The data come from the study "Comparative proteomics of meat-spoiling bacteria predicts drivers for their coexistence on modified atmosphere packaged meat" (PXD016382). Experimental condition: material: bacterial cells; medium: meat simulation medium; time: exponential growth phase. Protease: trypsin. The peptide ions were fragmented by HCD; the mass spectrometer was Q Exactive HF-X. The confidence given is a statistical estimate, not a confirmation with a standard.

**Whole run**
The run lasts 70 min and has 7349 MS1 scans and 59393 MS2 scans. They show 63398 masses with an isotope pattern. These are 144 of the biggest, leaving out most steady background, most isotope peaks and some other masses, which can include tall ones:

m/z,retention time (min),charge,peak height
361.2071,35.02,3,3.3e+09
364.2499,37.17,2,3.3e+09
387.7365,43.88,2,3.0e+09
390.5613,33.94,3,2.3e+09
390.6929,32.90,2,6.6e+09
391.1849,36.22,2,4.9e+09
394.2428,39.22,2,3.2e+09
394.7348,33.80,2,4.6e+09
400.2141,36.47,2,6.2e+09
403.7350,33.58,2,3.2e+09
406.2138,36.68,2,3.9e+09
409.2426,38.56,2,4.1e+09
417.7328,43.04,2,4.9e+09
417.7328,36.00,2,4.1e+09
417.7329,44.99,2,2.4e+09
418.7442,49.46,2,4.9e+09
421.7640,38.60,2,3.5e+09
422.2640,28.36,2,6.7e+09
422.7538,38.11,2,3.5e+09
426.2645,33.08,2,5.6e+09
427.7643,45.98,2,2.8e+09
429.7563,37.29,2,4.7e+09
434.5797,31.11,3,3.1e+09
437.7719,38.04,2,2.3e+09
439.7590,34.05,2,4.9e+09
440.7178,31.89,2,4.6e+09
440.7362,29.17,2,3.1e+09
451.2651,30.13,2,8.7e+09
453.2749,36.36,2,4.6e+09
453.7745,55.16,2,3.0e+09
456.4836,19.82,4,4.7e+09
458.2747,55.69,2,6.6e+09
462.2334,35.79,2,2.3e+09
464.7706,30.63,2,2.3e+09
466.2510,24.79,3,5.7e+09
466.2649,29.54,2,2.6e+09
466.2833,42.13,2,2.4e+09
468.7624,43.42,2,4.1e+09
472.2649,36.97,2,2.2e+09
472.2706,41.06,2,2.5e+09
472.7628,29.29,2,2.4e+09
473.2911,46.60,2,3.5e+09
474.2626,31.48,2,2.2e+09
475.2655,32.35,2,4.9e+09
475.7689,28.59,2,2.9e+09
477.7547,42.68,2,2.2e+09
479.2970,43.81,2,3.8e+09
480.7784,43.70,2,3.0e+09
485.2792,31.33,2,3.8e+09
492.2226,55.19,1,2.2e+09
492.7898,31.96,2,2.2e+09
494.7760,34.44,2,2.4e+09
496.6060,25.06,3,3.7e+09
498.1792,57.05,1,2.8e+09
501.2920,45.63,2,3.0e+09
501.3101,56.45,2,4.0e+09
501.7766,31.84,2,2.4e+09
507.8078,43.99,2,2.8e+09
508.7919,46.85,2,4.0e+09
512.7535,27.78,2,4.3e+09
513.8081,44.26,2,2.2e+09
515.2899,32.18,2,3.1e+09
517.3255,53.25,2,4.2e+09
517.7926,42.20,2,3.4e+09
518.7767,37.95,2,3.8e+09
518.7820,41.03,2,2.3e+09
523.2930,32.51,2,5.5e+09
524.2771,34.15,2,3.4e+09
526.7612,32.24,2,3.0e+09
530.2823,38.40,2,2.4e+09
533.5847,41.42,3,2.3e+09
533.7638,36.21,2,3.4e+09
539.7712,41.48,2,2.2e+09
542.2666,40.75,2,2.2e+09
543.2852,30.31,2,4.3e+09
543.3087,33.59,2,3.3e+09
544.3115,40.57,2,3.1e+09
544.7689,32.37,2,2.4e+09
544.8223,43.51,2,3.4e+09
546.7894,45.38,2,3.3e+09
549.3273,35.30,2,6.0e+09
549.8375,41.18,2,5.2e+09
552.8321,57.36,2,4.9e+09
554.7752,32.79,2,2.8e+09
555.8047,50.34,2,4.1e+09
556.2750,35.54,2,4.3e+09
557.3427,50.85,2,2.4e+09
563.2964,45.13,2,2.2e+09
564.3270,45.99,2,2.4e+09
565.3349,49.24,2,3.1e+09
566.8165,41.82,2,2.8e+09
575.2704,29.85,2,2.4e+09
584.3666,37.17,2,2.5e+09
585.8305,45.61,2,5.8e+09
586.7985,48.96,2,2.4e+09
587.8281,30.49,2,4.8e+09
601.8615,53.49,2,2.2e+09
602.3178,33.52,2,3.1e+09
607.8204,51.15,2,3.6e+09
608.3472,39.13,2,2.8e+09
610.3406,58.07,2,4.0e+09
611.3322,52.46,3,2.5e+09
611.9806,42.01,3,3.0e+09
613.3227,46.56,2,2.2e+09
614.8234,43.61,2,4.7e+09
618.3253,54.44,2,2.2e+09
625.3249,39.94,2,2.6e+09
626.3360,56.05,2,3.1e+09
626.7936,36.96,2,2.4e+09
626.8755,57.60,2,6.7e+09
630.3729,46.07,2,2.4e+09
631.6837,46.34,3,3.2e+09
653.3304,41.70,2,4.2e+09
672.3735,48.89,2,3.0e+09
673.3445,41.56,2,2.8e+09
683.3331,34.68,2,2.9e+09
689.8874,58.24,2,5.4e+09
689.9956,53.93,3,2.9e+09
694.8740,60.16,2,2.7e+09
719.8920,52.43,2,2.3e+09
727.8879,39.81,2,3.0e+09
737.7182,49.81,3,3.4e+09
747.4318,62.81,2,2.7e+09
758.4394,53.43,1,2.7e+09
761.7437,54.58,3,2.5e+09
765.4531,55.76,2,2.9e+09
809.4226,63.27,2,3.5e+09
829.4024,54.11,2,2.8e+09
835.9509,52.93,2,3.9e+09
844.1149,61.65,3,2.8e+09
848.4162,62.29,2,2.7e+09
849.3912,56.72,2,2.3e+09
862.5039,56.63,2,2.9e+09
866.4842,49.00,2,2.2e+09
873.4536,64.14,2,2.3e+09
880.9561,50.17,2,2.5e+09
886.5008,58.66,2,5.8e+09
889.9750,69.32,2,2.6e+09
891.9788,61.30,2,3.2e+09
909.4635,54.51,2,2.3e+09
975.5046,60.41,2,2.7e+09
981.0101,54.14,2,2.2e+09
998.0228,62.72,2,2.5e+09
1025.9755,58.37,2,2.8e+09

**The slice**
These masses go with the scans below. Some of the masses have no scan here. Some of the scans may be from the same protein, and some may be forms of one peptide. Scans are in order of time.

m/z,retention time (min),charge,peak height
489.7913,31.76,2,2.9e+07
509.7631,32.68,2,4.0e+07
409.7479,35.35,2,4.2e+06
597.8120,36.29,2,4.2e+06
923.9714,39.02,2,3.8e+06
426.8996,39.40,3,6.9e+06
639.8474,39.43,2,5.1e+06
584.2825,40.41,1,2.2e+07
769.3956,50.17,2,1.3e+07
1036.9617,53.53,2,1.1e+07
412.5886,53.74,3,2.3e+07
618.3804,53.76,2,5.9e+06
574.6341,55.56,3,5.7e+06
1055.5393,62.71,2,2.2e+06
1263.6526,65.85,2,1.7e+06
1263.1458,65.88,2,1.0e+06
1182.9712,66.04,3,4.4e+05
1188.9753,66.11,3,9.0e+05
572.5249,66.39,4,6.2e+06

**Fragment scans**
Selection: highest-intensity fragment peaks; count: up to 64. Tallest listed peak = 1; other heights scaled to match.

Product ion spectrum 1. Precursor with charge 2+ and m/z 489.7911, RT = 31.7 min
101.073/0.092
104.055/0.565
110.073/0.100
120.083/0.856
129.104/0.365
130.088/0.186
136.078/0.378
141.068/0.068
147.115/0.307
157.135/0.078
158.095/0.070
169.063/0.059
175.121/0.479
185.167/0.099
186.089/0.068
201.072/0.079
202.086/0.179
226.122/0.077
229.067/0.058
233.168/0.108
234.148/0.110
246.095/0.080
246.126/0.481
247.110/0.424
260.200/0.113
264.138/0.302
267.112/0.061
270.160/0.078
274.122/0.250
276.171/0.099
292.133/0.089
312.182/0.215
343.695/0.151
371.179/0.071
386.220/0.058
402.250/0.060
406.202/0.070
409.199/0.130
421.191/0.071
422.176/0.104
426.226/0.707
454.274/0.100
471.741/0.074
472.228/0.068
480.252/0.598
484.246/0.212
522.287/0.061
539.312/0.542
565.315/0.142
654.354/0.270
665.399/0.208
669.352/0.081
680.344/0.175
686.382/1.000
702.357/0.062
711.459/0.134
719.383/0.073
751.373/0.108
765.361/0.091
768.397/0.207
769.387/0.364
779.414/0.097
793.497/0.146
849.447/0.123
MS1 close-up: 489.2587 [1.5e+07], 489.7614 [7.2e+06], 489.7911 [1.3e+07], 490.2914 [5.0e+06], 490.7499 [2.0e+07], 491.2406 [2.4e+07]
Leading candidate: ANKYEIIK
Estimated confidence: 90%
From: GntR family transcriptional regulator (KII88_08210, A0AB35G1N4)
Peak labels: {"129.104": "y1-H2O", "130.088": "y1-NH3", "136.078": "imm. Y", "147.115": "y1", "158.095": "a2", "169.063": "b2-NH3", "186.089": "b2", "260.200": "y2", "454.274": "y7++", "665.399": "y5", "702.357": "b6-NH3", "719.383": "b6", "793.497": "y6"}

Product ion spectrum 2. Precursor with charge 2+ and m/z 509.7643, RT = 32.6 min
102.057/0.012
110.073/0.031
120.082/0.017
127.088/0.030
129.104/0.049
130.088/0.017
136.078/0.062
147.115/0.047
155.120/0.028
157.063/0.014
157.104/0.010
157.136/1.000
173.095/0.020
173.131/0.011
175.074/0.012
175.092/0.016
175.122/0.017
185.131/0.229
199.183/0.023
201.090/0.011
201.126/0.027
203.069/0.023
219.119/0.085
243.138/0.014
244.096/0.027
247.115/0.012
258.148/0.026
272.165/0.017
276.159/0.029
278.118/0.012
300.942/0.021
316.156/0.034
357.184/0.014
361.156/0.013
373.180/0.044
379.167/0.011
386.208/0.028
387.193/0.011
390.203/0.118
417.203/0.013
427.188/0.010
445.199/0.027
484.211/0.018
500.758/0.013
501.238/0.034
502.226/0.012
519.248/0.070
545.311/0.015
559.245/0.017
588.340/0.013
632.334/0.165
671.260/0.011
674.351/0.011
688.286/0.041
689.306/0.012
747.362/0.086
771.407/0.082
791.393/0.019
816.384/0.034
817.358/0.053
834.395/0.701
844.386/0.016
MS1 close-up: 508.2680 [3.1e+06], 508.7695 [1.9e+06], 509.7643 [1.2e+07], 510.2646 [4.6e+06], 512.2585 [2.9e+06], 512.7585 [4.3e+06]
Leading candidate: AISDLENEK
Estimated confidence: 99%
From: GntR family transcriptional regulator (KII88_08210, A0AB35G1N4)
Peak labels: {"102.057": "imm. E", "129.104": "y1-H2O", "130.088": "y1-NH3", "147.115": "y1", "157.136": "a2", "173.131": "internal IS-CO", "175.074": "internal SD-CO", "185.131": "b2", "201.126": "internal IS", "203.069": "internal SD", "243.138": "internal LE", "244.096": "internal EN", "258.148": "y2-H2O", "272.165": "b3", "276.159": "y2", "316.156": "internal ISD", "357.184": "internal LEN", "373.180": "y3-NH3", "387.193": "b4", "390.203": "y3", "445.199": "internal SDLE", "500.758": "prec-H2O++", "501.238": "y4-H2O", "502.226": "y4-NH3", "519.248": "y4", "632.334": "y5", "747.362": "y6", "816.384": "y7-H2O", "834.395": "y7"}

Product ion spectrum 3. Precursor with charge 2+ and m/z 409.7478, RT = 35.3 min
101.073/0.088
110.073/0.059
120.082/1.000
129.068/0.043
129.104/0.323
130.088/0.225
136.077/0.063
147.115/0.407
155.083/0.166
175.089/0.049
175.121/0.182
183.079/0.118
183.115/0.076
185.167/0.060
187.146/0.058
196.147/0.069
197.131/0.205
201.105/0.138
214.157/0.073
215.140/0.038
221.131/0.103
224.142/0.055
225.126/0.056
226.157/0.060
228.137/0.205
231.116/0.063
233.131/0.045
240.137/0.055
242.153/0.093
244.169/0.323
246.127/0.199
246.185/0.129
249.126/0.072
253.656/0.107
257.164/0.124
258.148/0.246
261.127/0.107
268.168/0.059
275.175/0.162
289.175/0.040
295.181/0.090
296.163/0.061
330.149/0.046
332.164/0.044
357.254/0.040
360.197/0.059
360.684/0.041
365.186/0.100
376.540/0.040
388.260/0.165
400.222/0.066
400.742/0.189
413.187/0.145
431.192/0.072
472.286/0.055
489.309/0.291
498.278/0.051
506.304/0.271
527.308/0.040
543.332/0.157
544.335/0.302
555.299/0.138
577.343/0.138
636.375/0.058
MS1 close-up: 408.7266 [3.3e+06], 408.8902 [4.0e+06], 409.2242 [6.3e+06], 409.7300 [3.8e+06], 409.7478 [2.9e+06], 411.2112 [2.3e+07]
Leading candidate: QLAPYVK
Estimated confidence: 98%
From: Sugar phosphate isomerase/epimerase (KIJ12_03485, A0A9Q3SY82)
Peak labels: {"101.073": "a1", "129.104": "y1-H2O", "130.088": "y1-NH3", "136.077": "imm. Y", "147.115": "y1", "214.157": "a2", "224.142": "b2-H2O", "225.126": "b2-NH3", "242.153": "b2", "246.185": "y2", "253.656": "y4++", "289.175": "y5++", "295.181": "b3-H2O", "296.163": "b3-NH3", "332.164": "internal APY", "360.197": "internal PYV", "400.742": "prec-H2O++", "506.304": "y4", "555.299": "b5-H2O", "577.343": "y5"}

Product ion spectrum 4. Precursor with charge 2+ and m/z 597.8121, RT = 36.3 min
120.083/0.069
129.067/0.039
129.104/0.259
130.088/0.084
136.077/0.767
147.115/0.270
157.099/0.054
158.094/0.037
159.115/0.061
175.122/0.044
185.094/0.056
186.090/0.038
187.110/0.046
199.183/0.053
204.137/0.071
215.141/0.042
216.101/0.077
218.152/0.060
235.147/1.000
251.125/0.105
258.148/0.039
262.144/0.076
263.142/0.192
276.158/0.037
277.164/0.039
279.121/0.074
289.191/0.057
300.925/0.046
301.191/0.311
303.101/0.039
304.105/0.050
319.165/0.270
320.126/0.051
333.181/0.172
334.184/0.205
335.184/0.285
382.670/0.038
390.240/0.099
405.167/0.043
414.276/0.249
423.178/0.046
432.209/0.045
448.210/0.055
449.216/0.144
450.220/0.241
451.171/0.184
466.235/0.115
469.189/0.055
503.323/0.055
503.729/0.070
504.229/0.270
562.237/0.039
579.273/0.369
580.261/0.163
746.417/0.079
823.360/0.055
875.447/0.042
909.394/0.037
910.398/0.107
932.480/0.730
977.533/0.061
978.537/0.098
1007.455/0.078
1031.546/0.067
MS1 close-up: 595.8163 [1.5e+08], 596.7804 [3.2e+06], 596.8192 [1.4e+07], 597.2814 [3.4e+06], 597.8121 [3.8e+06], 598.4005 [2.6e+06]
Leading candidate: YVGENELTAAK
Estimated confidence: 99%
From: Sugar phosphate isomerase/epimerase (KIJ12_03485, A0A9Q3SY82)
Peak labels: {"129.104": "y1-H2O", "130.088": "y1-NH3", "136.077": "imm. Y", "147.115": "y1", "218.152": "y2", "235.147": "a2", "263.142": "b2", "289.191": "y3", "390.240": "y4", "503.323": "y5", "746.417": "y7", "932.480": "y9", "1031.546": "y10"}

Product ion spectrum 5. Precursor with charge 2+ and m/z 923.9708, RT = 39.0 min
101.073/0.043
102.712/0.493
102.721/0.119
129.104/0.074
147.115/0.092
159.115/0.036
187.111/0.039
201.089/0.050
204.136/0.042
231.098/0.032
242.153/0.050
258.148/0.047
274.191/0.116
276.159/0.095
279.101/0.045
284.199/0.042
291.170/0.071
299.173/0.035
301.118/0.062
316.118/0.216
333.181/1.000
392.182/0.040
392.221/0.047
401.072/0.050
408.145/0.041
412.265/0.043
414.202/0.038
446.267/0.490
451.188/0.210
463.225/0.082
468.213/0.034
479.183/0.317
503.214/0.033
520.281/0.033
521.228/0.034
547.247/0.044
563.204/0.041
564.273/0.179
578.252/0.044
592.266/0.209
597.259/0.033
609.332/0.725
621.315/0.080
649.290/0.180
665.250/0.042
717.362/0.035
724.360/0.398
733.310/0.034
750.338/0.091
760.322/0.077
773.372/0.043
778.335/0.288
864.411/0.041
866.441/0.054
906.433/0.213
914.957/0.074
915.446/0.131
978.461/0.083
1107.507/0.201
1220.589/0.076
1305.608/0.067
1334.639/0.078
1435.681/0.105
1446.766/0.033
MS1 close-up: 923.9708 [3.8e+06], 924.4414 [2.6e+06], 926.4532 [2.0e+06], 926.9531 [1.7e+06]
Leading candidate: LGIQTNIENDQTQTSGK
Estimated confidence: 99%
From: Sugar phosphate isomerase/epimerase (KIJ12_03485, A0A9Q3SY82)
Peak labels: {"101.073": "imm. Q", "129.104": "y1-H2O", "147.115": "y1", "187.111": "y2-NH3", "204.136": "y2", "284.199": "b3", "291.170": "y3", "299.173": "internal GIQ", "392.221": "y4", "412.265": "b4", "520.281": "y5", "773.372": "y14-H2O++", "864.411": "y8", "914.957": "prec-H2O++", "915.446": "prec-NH3++", "978.461": "y9", "1107.507": "y10", "1220.589": "y11", "1334.639": "y12", "1435.681": "y13"}

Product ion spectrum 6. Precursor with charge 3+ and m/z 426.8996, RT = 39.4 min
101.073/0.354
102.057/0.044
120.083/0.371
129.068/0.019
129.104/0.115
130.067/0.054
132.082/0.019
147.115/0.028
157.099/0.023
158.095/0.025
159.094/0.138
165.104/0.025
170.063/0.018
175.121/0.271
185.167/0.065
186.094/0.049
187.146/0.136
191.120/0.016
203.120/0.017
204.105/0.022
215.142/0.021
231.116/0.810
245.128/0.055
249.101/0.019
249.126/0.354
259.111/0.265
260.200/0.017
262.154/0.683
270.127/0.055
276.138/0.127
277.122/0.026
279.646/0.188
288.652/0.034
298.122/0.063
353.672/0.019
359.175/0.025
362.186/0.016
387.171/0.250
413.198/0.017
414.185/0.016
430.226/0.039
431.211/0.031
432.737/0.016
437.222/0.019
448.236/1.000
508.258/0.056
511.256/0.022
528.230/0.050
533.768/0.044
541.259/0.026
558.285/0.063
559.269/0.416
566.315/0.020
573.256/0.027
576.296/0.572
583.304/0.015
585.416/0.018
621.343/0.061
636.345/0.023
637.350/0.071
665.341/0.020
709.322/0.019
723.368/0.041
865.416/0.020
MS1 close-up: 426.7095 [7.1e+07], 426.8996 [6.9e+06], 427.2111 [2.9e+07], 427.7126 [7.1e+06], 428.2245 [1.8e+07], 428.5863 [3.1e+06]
Leading candidate: LVSDDKLAFDR
Estimated confidence: 90%
From: GntR family transcriptional regulator (KII88_08210, A0AB35G1N4)
Peak labels: {"120.083": "imm. F", "158.095": "y1-NH3", "175.121": "y1", "185.167": "a2", "432.737": "y7++", "437.222": "y3", "508.258": "y4", "533.768": "y9++", "583.304": "y10++", "621.343": "y5"}

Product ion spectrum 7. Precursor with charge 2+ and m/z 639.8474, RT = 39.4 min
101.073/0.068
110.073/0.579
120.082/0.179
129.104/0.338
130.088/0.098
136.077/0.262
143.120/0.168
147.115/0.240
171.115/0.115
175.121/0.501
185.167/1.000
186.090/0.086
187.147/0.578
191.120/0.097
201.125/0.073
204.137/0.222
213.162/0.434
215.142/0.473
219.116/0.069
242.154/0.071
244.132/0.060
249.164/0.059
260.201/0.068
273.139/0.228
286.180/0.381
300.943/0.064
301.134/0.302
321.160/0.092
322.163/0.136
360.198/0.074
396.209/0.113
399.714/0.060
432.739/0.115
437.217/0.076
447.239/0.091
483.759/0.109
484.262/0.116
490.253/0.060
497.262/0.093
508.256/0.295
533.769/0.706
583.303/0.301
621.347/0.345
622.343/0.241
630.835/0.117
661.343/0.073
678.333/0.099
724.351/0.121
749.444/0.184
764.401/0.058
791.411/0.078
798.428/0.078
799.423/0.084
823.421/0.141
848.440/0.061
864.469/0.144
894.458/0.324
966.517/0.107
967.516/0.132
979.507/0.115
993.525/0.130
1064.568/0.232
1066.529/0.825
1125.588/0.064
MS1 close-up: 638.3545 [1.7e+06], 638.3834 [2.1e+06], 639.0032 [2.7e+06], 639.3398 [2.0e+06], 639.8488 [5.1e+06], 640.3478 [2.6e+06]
The same neutral mass as scan 6, at another charge and at about the same time. The peaks in common include that scan's y1, y3, y4, y5, y7++, y9++ and y10++.
Leading candidate: LVSDDKLAFDR
Estimated confidence: 99%
From: GntR family transcriptional regulator (KII88_08210, A0AB35G1N4)
Peak labels: {"120.082": "imm. F", "175.121": "y1", "185.167": "a2", "191.120": "internal AF-CO", "213.162": "b2", "219.116": "internal AF", "244.132": "internal DK", "321.160": "b6-NH3++", "432.739": "y7++", "437.217": "y3", "490.253": "y8++", "508.256": "y4", "533.769": "y9++", "583.303": "y10++", "621.347": "y5", "630.835": "prec-H2O++", "749.444": "y6", "864.469": "y7", "979.507": "y8", "1066.529": "y9"}
Further peaks fit a co-eluting peptide: TLAVAVYNHYK/2 at m/z 639.85, with y1 147.115, b2 215.142, b3 286.180, y3 447.239, y5 724.351, y6 823.421, y7 894.458, y8 993.525, y9 1064.568

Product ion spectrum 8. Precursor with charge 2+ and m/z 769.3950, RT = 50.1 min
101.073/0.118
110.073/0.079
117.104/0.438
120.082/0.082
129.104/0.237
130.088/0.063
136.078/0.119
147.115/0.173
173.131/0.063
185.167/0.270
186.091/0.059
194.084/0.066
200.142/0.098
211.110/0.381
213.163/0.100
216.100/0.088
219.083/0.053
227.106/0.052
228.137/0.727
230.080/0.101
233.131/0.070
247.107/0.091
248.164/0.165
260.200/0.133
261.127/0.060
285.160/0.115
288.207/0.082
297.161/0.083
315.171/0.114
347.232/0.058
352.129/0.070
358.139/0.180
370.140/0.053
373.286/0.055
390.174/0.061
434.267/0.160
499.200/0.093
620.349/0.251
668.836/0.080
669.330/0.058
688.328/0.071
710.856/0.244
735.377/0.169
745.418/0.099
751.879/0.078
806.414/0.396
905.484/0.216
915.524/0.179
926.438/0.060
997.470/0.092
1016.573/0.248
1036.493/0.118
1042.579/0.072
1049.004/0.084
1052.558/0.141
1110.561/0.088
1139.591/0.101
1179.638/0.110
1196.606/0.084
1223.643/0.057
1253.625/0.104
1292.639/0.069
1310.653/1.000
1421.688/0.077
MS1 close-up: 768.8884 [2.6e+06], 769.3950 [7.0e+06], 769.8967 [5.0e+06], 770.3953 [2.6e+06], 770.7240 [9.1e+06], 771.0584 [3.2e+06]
Leading candidate: VQGGGSFVADWSVTK
Estimated confidence: 99%
From: GntR family transcriptional regulator (KII88_08210, A0AB35G1N4)
Peak labels: {"101.073": "imm. Q", "120.082": "imm. F", "129.104": "y1-H2O", "130.088": "y1-NH3", "147.115": "y1", "186.091": "internal QG", "200.142": "a2", "211.110": "b2-NH3", "228.137": "b2", "248.164": "y2", "285.160": "b3", "347.232": "y3", "434.267": "y4", "620.349": "y5", "710.856": "y14-H2O++", "735.377": "y6", "806.414": "y7", "905.484": "y8", "1052.558": "y9", "1139.591": "y10", "1196.606": "y11", "1253.625": "y12", "1292.639": "y13-H2O", "1310.653": "y13", "1421.688": "y14-NH3"}

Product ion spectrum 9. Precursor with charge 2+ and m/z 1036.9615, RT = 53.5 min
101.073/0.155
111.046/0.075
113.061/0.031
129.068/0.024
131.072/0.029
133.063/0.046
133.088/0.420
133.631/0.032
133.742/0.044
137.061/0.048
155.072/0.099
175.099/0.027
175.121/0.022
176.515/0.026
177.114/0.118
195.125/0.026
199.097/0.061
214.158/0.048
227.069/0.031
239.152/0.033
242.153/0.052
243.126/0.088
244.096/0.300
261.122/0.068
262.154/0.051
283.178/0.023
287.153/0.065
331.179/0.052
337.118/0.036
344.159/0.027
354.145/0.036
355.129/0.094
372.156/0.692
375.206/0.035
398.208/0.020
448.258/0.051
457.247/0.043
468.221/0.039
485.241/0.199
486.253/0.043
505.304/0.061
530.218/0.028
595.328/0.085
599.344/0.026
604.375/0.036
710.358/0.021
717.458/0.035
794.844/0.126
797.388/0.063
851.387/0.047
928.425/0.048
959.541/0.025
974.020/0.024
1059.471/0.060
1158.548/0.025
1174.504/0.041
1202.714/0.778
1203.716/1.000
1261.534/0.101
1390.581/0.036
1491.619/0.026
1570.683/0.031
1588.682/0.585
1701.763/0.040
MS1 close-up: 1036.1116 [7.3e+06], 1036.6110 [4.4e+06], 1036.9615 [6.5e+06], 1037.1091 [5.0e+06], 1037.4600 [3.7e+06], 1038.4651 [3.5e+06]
Leading candidate: DQQLPTESDMMSDFSVSR
Estimated confidence: 99%
From: GntR family transcriptional regulator (KII88_08210, A0AB35G1N4)
Peak labels: {"101.073": "imm. Q", "175.121": "y1", "214.158": "internal QL-CO", "227.069": "b2-NH3", "242.153": "internal QL", "244.096": "b2", "262.154": "y2", "344.159": "a3", "354.145": "b3-H2O", "355.129": "b3-NH3", "372.156": "b3", "448.258": "y4", "457.247": "a4", "485.241": "b4", "530.218": "internal PTESD", "595.328": "y5", "710.358": "y6", "794.844": "y14++", "797.388": "y7", "851.387": "y15++", "928.425": "y8", "1059.471": "y9", "1174.504": "y10", "1261.534": "y11", "1390.581": "y12", "1491.619": "y13", "1570.683": "y14-H2O", "1588.682": "y14", "1701.763": "y15"}

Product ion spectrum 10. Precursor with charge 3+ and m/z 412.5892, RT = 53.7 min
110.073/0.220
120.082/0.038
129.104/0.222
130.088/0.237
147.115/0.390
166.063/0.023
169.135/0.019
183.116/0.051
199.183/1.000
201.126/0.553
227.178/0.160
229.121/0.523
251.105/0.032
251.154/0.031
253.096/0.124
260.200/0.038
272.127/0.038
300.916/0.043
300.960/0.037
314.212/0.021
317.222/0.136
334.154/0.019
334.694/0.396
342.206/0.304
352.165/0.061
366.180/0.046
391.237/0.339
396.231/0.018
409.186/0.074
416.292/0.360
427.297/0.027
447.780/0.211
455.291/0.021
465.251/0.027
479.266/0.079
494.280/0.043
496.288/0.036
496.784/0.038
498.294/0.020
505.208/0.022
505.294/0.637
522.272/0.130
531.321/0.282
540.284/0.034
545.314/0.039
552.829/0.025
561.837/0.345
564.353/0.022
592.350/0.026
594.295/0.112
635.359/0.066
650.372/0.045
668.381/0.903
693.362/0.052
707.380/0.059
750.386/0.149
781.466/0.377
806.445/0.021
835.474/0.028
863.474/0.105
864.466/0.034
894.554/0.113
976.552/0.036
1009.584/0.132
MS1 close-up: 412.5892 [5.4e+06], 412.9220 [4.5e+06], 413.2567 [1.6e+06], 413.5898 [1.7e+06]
Leading candidate: IIDLIHDVGLK
Estimated confidence: 99%
From: GntR family transcriptional regulator (KII88_08210, A0AB35G1N4)
Peak labels: {"110.073": "imm. H", "129.104": "y1-H2O", "130.088": "y1-NH3", "147.115": "y1", "199.183": "a2", "201.126": "internal ID-CO", "227.178": "b2", "229.121": "internal ID", "251.154": "internal IH", "253.096": "internal HD", "260.200": "y2", "272.127": "internal DVG", "314.212": "a3", "317.222": "y3", "334.694": "y6++", "342.206": "b3", "352.165": "internal HDV", "366.180": "internal IHD", "391.237": "y7++", "409.186": "internal HDVG", "416.292": "y4", "427.297": "a4", "447.780": "y8++", "455.291": "b4", "465.251": "internal IHDV", "479.266": "internal DLIH", "496.288": "y9-H2O++", "496.784": "y9-NH3++", "505.294": "y9++", "531.321": "y5", "552.829": "y10-H2O++", "561.837": "y10++", "650.372": "y6-H2O", "668.381": "y6", "781.466": "y7", "894.554": "y8", "976.552": "b9", "1009.584": "y9"}

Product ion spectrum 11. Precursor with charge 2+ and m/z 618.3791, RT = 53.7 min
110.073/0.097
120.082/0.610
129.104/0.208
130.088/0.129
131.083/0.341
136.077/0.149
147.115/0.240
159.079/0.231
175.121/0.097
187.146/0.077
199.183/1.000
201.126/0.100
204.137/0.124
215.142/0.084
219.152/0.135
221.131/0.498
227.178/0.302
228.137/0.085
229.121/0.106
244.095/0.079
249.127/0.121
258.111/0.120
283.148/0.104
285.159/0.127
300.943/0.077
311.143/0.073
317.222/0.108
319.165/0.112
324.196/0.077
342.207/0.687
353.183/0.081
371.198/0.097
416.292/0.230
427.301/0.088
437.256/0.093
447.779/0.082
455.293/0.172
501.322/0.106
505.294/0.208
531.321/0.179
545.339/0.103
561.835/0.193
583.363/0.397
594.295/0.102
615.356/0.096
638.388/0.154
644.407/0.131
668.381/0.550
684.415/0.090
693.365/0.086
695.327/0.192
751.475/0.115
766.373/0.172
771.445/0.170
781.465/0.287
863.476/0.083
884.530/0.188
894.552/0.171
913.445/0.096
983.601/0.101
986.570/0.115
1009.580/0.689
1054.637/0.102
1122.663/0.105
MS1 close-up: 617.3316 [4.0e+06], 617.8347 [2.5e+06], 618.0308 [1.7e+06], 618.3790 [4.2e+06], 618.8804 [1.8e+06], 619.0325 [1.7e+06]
The same neutral mass as scan 10, in a different charge state and at about the same time. Recurring here: that scan's y5, y6, y7, y8, y8++, y9, y9++ and y10++.
Leading candidate: IIDLIHDVGLK
Estimated confidence: 99%
From: GntR family transcriptional regulator (KII88_08210, A0AB35G1N4)
Peak labels: {"110.073": "imm. H", "129.104": "y1-H2O", "130.088": "y1-NH3", "147.115": "y1", "199.183": "a2", "201.126": "internal ID-CO", "227.178": "b2", "229.121": "internal ID", "317.222": "y3", "324.196": "b3-H2O", "342.207": "b3", "416.292": "y4", "447.779": "y8++", "455.293": "b4", "505.294": "y9++", "531.321": "y5", "561.835": "y10++", "668.381": "y6", "781.465": "y7", "894.552": "y8", "1009.580": "y9", "1122.663": "y10"}
Further peaks fit a co-eluting peptide: SALNGLELAVLSTPPNKK/3 at m/z 618.03, with b2 159.079, y5 583.363, y6 684.415, y7 771.445, y8 884.530, y9 983.601, y10 1054.637

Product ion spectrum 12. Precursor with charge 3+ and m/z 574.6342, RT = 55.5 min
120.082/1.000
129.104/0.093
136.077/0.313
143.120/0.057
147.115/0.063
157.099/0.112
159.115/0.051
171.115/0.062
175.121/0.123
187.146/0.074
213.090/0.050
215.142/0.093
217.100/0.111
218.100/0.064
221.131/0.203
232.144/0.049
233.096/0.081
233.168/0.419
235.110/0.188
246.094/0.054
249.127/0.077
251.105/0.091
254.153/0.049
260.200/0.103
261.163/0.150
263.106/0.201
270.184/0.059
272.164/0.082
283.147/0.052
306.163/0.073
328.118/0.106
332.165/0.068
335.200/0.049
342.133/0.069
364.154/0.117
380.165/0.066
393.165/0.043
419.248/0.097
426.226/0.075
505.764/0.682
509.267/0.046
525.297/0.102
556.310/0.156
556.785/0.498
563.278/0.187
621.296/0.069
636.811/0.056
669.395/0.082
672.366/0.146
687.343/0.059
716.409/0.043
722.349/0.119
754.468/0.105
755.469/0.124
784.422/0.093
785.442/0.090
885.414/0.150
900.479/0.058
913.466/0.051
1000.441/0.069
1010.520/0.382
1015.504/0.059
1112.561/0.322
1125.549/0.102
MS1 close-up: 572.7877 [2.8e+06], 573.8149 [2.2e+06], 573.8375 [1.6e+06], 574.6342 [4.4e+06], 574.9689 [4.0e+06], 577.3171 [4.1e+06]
Leading candidate: LFYSVPDDLFVNHR
Estimated confidence: 99%
From: Sugar phosphate isomerase/epimerase (KIJ12_03485, A0A9Q3SY82)
Peak labels: {"120.082": "imm. F", "136.077": "imm. Y", "175.121": "y1", "233.168": "a2", "261.163": "b2", "328.118": "internal PDD", "426.226": "y3", "525.297": "y4", "556.785": "y9++", "672.366": "y5", "687.343": "internal PDDLFV", "900.479": "y7", "1015.504": "y8", "1112.561": "y9"}

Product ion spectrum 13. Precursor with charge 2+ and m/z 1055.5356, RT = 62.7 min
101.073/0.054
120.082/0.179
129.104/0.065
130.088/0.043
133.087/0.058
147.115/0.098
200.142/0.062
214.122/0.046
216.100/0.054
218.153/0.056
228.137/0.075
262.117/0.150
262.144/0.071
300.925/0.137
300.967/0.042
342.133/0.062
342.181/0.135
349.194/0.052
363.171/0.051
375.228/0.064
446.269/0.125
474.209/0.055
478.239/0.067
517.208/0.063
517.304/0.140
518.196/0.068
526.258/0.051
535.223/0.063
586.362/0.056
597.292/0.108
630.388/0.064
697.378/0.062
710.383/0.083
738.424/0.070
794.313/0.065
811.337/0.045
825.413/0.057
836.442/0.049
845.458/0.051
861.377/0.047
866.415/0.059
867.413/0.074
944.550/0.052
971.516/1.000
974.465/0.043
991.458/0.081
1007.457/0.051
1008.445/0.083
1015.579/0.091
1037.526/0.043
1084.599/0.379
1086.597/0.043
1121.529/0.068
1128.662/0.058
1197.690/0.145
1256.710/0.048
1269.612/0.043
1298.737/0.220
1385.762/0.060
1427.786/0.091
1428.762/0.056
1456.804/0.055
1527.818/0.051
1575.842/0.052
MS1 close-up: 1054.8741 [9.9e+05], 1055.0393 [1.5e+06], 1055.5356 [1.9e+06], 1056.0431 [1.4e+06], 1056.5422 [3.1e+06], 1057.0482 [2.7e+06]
Leading candidate: FNTGDFETLLPEDIAAIDK isolated at M+1
Estimated confidence: 99%
From: Sugar phosphate isomerase/epimerase (KIJ12_03485, A0A9Q3SY82)
Peak labels: {"120.082": "imm. F", "129.104": "y1-H2O", "130.088": "y1-NH3", "147.115": "y1", "216.100": "internal NT", "262.117": "b2", "262.144": "y2", "342.133": "internal PED", "363.171": "b3", "375.228": "y3", "446.269": "y4", "517.208": "b5-H2O", "517.304": "y5", "518.196": "b5-NH3", "526.258": "internal PEDIA", "535.223": "b5", "597.292": "internal PEDIAA", "630.388": "y6", "794.313": "b7-NH3", "811.337": "b7", "836.442": "y15-H2O++", "971.516": "y9", "1007.457": "b9-H2O", "1008.445": "b9-NH3", "1084.599": "y10", "1121.529": "b10-NH3", "1197.690": "y11", "1298.737": "y12", "1427.786": "y13"}

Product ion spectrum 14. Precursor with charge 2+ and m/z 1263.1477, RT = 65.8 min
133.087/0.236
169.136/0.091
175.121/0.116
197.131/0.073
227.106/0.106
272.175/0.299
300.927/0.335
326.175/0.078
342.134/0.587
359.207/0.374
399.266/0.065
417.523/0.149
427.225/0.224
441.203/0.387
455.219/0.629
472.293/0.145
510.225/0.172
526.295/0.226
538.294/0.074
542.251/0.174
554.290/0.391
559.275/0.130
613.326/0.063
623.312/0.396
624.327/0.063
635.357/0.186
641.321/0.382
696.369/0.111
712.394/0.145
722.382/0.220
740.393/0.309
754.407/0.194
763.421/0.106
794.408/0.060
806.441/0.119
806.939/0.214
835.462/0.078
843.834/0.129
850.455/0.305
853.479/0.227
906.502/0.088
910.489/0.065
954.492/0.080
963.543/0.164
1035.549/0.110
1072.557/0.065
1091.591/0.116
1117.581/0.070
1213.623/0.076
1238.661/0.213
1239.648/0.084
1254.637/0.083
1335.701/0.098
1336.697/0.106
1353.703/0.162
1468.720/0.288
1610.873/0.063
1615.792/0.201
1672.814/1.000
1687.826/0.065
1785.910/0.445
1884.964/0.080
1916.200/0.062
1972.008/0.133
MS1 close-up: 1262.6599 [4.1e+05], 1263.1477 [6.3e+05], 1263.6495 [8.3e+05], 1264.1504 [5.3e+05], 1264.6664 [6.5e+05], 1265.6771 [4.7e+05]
Leading candidate: VPEDISVIGFDDFQLSQYLSPR
Estimated confidence: 99%
From: GntR family transcriptional regulator (KII88_08210, A0AB35G1N4)
Peak labels: {"169.136": "a2", "175.121": "y1", "197.131": "b2", "227.106": "internal PE", "272.175": "y2", "326.175": "b3", "342.134": "internal PED", "359.207": "y3", "441.203": "b4", "455.219": "internal PEDI", "472.293": "y4", "526.295": "a5", "542.251": "internal PEDIS", "554.290": "b5", "613.326": "a6", "623.312": "b6-H2O", "635.357": "y5", "641.321": "b6", "712.394": "a7", "722.382": "b7-H2O", "740.393": "b7", "763.421": "y6", "835.462": "b8-H2O", "850.455": "y7", "853.479": "b8", "910.489": "b9", "963.543": "y8", "1091.591": "y9", "1213.623": "y21++", "1238.661": "y10", "1254.637": "prec-NH3++", "1335.701": "y11-H2O", "1336.697": "y11-H2O iso1", "1353.703": "y11", "1468.720": "y12", "1615.792": "y13", "1672.814": "y14", "1785.910": "y15", "1884.964": "y16", "1972.008": "y17"}

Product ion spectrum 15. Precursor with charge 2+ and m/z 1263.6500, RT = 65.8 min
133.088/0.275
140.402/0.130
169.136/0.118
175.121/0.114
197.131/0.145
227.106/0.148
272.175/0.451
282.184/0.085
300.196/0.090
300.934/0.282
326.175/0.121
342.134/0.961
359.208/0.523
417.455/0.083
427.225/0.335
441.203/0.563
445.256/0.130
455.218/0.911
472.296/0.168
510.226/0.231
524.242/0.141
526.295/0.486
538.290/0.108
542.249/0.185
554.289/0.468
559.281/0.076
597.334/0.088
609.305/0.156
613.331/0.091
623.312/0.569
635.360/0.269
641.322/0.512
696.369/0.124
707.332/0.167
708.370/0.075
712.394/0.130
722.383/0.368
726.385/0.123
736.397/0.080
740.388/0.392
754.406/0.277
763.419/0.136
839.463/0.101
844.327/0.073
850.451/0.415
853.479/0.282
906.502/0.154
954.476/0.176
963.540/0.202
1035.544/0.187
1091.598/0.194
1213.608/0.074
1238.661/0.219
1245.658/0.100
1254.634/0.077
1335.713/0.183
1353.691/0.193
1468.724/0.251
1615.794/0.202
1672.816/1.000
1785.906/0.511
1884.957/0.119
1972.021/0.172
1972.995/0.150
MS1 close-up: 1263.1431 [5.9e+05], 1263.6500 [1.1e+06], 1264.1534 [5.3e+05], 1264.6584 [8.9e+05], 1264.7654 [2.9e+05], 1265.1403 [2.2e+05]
Leading candidate: VPEDISVIGFDDFQLSQYLSPR isolated at M+1
Estimated confidence: 99%
From: GntR family transcriptional regulator (KII88_08210, A0AB35G1N4)
Peak labels: {"169.136": "a2", "175.121": "y1", "197.131": "b2", "227.106": "internal PE", "272.175": "y2", "282.184": "internal ISV-H2O", "300.196": "internal ISV", "326.175": "b3", "342.134": "internal PED", "359.208": "y3", "441.203": "b4", "455.218": "internal PEDI", "472.296": "y4", "526.295": "a5", "542.249": "internal PEDIS", "554.289": "b5", "613.331": "a6", "623.312": "b6-H2O", "635.360": "y5", "641.322": "b6", "712.394": "a7", "722.383": "b7-H2O", "740.388": "b7", "763.419": "y6", "850.451": "y7", "853.479": "b8", "963.540": "y8", "1091.598": "y9", "1213.608": "y21++", "1238.661": "y10", "1254.634": "prec-NH3++", "1353.691": "y11", "1468.724": "y12", "1615.794": "y13", "1672.816": "y14", "1785.906": "y15", "1884.957": "y16", "1972.021": "y17"}

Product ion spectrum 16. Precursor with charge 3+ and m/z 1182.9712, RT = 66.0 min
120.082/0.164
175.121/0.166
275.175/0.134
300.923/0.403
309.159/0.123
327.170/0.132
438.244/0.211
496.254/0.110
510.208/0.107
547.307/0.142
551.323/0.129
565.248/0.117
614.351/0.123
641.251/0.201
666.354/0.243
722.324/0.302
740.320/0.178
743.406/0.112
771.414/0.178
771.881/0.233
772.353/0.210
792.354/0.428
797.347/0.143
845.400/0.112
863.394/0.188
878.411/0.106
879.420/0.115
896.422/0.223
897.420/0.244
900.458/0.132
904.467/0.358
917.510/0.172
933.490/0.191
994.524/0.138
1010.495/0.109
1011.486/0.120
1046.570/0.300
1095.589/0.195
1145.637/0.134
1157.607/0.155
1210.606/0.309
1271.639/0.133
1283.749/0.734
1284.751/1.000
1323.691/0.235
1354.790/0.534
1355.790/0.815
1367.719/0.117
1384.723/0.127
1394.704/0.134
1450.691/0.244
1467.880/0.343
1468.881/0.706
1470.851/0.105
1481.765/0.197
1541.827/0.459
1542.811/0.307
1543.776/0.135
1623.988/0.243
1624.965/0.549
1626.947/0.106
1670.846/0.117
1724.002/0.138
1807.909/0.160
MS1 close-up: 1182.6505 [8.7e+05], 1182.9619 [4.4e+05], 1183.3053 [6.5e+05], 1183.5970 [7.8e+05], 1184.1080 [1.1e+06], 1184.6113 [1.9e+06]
Leading candidate: TALTNLMGQNLGGLIIEPTQSALDTTNIDLYQK
Estimated confidence: 90%
From: GntR family transcriptional regulator (KII88_08210, A0AB35G1N4)
Peak labels: {"275.175": "y2", "438.244": "y3", "551.323": "y4", "614.351": "b6", "666.354": "y5", "904.467": "y16++", "994.524": "y8", "1095.589": "y9", "1157.607": "b11", "1210.606": "y10", "1271.639": "b13", "1323.691": "y11", "1367.719": "b14-NH3", "1384.723": "b14", "1394.704": "y12", "1481.765": "y13", "1807.909": "y16"}

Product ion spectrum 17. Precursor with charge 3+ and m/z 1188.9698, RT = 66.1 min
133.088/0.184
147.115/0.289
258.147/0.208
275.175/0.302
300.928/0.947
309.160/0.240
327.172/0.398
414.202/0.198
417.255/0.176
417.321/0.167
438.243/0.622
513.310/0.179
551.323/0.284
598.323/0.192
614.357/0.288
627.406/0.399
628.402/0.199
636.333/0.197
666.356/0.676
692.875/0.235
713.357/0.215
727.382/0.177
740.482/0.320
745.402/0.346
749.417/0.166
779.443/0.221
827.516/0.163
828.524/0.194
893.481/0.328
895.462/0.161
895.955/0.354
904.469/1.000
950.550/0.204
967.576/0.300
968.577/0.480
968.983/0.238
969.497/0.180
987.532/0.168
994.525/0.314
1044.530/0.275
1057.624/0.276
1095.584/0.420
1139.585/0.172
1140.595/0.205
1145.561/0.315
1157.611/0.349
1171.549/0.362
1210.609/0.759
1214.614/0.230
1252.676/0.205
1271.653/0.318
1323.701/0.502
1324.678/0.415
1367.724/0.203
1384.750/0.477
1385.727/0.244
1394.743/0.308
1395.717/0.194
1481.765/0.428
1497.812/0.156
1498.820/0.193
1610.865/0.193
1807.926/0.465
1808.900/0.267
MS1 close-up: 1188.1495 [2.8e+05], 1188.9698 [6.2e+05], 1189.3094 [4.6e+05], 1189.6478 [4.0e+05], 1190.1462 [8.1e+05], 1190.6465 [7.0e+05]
Leading candidate: TALTNLMGQNLGGLIIEP[+15.9949]TQSALDTTNIDLYQK isolated at M+2
Estimated confidence: 99%
From: GntR family transcriptional regulator (KII88_08210, A0AB35G1N4)
Peak labels: {"147.115": "y1", "258.147": "y2-NH3", "275.175": "y2", "438.243": "y3", "551.323": "y4", "614.357": "b6", "666.356": "y5", "727.382": "b7-H2O", "745.402": "b7", "779.443": "y6", "893.481": "y7", "994.525": "y8", "1044.530": "b10", "1095.584": "y9", "1139.585": "b11-H2O", "1140.595": "b11-NH3", "1157.611": "b11", "1210.609": "y10", "1214.614": "b12", "1271.653": "b13", "1323.701": "y11", "1367.724": "b14-NH3", "1384.750": "b14", "1394.743": "y12", "1481.765": "y13", "1497.812": "b15", "1498.820": "b15 iso1"}

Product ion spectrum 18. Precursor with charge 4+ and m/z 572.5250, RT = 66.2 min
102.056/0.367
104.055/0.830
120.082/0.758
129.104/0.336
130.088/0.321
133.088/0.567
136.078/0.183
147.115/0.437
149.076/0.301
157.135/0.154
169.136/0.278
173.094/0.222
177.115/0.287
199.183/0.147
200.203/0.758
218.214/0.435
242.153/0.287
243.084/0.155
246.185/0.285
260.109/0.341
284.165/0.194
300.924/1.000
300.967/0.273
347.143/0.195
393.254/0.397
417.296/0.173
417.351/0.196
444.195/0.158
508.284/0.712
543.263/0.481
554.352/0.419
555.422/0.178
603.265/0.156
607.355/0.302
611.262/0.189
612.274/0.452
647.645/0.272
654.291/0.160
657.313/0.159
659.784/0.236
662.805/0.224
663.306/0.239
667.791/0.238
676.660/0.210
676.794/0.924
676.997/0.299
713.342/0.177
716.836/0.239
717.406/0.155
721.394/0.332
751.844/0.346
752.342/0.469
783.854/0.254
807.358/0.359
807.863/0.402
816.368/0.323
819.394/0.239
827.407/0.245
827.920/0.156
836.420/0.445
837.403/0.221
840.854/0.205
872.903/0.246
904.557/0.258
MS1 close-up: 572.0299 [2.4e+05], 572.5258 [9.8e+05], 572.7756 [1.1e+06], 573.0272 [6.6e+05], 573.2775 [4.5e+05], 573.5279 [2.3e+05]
Leading candidate: not identified

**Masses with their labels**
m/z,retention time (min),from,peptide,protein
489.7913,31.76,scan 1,ANKYEIIK,GntR family transcriptional regulator (A0AB35G1N4)
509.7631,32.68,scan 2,AISDLENEK,GntR family transcriptional regulator (A0AB35G1N4)
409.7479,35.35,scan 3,QLAPYVK,Sugar phosphate isomerase/epimerase (A0A9Q3SY82)
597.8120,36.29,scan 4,YVGENELTAAK,Sugar phosphate isomerase/epimerase (A0A9Q3SY82)
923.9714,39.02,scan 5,LGIQTNIENDQTQTSGK,Sugar phosphate isomerase/epimerase (A0A9Q3SY82)
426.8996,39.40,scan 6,LVSDDKLAFDR,GntR family transcriptional regulator (A0AB35G1N4)
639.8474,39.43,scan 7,LVSDDKLAFDR,GntR family transcriptional regulator (A0AB35G1N4)
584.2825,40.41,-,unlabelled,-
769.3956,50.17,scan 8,VQGGGSFVADWSVTK,GntR family transcriptional regulator (A0AB35G1N4)
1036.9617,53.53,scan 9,DQQLPTESDMMSDFSVSR,GntR family transcriptional regulator (A0AB35G1N4)
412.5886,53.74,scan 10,IIDLIHDVGLK,GntR family transcriptional regulator (A0AB35G1N4)
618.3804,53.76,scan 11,IIDLIHDVGLK,GntR family transcriptional regulator (A0AB35G1N4)
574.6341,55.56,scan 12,LFYSVPDDLFVNHR,Sugar phosphate isomerase/epimerase (A0A9Q3SY82)
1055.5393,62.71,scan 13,FNTGDFETLLPEDIAAIDK isolated at M+1,Sugar phosphate isomerase/epimerase (A0A9Q3SY82)
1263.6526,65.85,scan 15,VPEDISVIGFDDFQLSQYLSPR isolated at M+1,GntR family transcriptional regulator (A0AB35G1N4)
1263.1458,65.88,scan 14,VPEDISVIGFDDFQLSQYLSPR,GntR family transcriptional regulator (A0AB35G1N4)
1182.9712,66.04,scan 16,TALTNLMGQNLGGLIIEPTQSALDTTNIDLYQK,GntR family transcriptional regulator (A0AB35G1N4)
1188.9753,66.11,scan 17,TALTNLMGQNLGGLIIEP[+15.9949]TQSALDTTNIDLYQK isolated at M+2,GntR family transcriptional regulator (A0AB35G1N4)
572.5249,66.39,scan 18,unlabelled,-

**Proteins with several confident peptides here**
- Scans 1, 2, 6, 7, 8, 9, 10, 11, 14, 15, 16 and 17: 8 peptides of GntR family transcriptional regulator (KII88_08210, A0AB35G1N4). These scans cover residues 2-9, 24-41, 47-55, 60-74, 127-159, 182-192 and 280-312 of its 359 residues.
- Scans 3, 4, 5, 12 and 13: 5 peptides of Sugar phosphate isomerase/epimerase (KIJ12_03485, A0A9Q3SY82). These scans cover residues 66-79, 101-119, 123-139 and 168-185 of its 247 residues.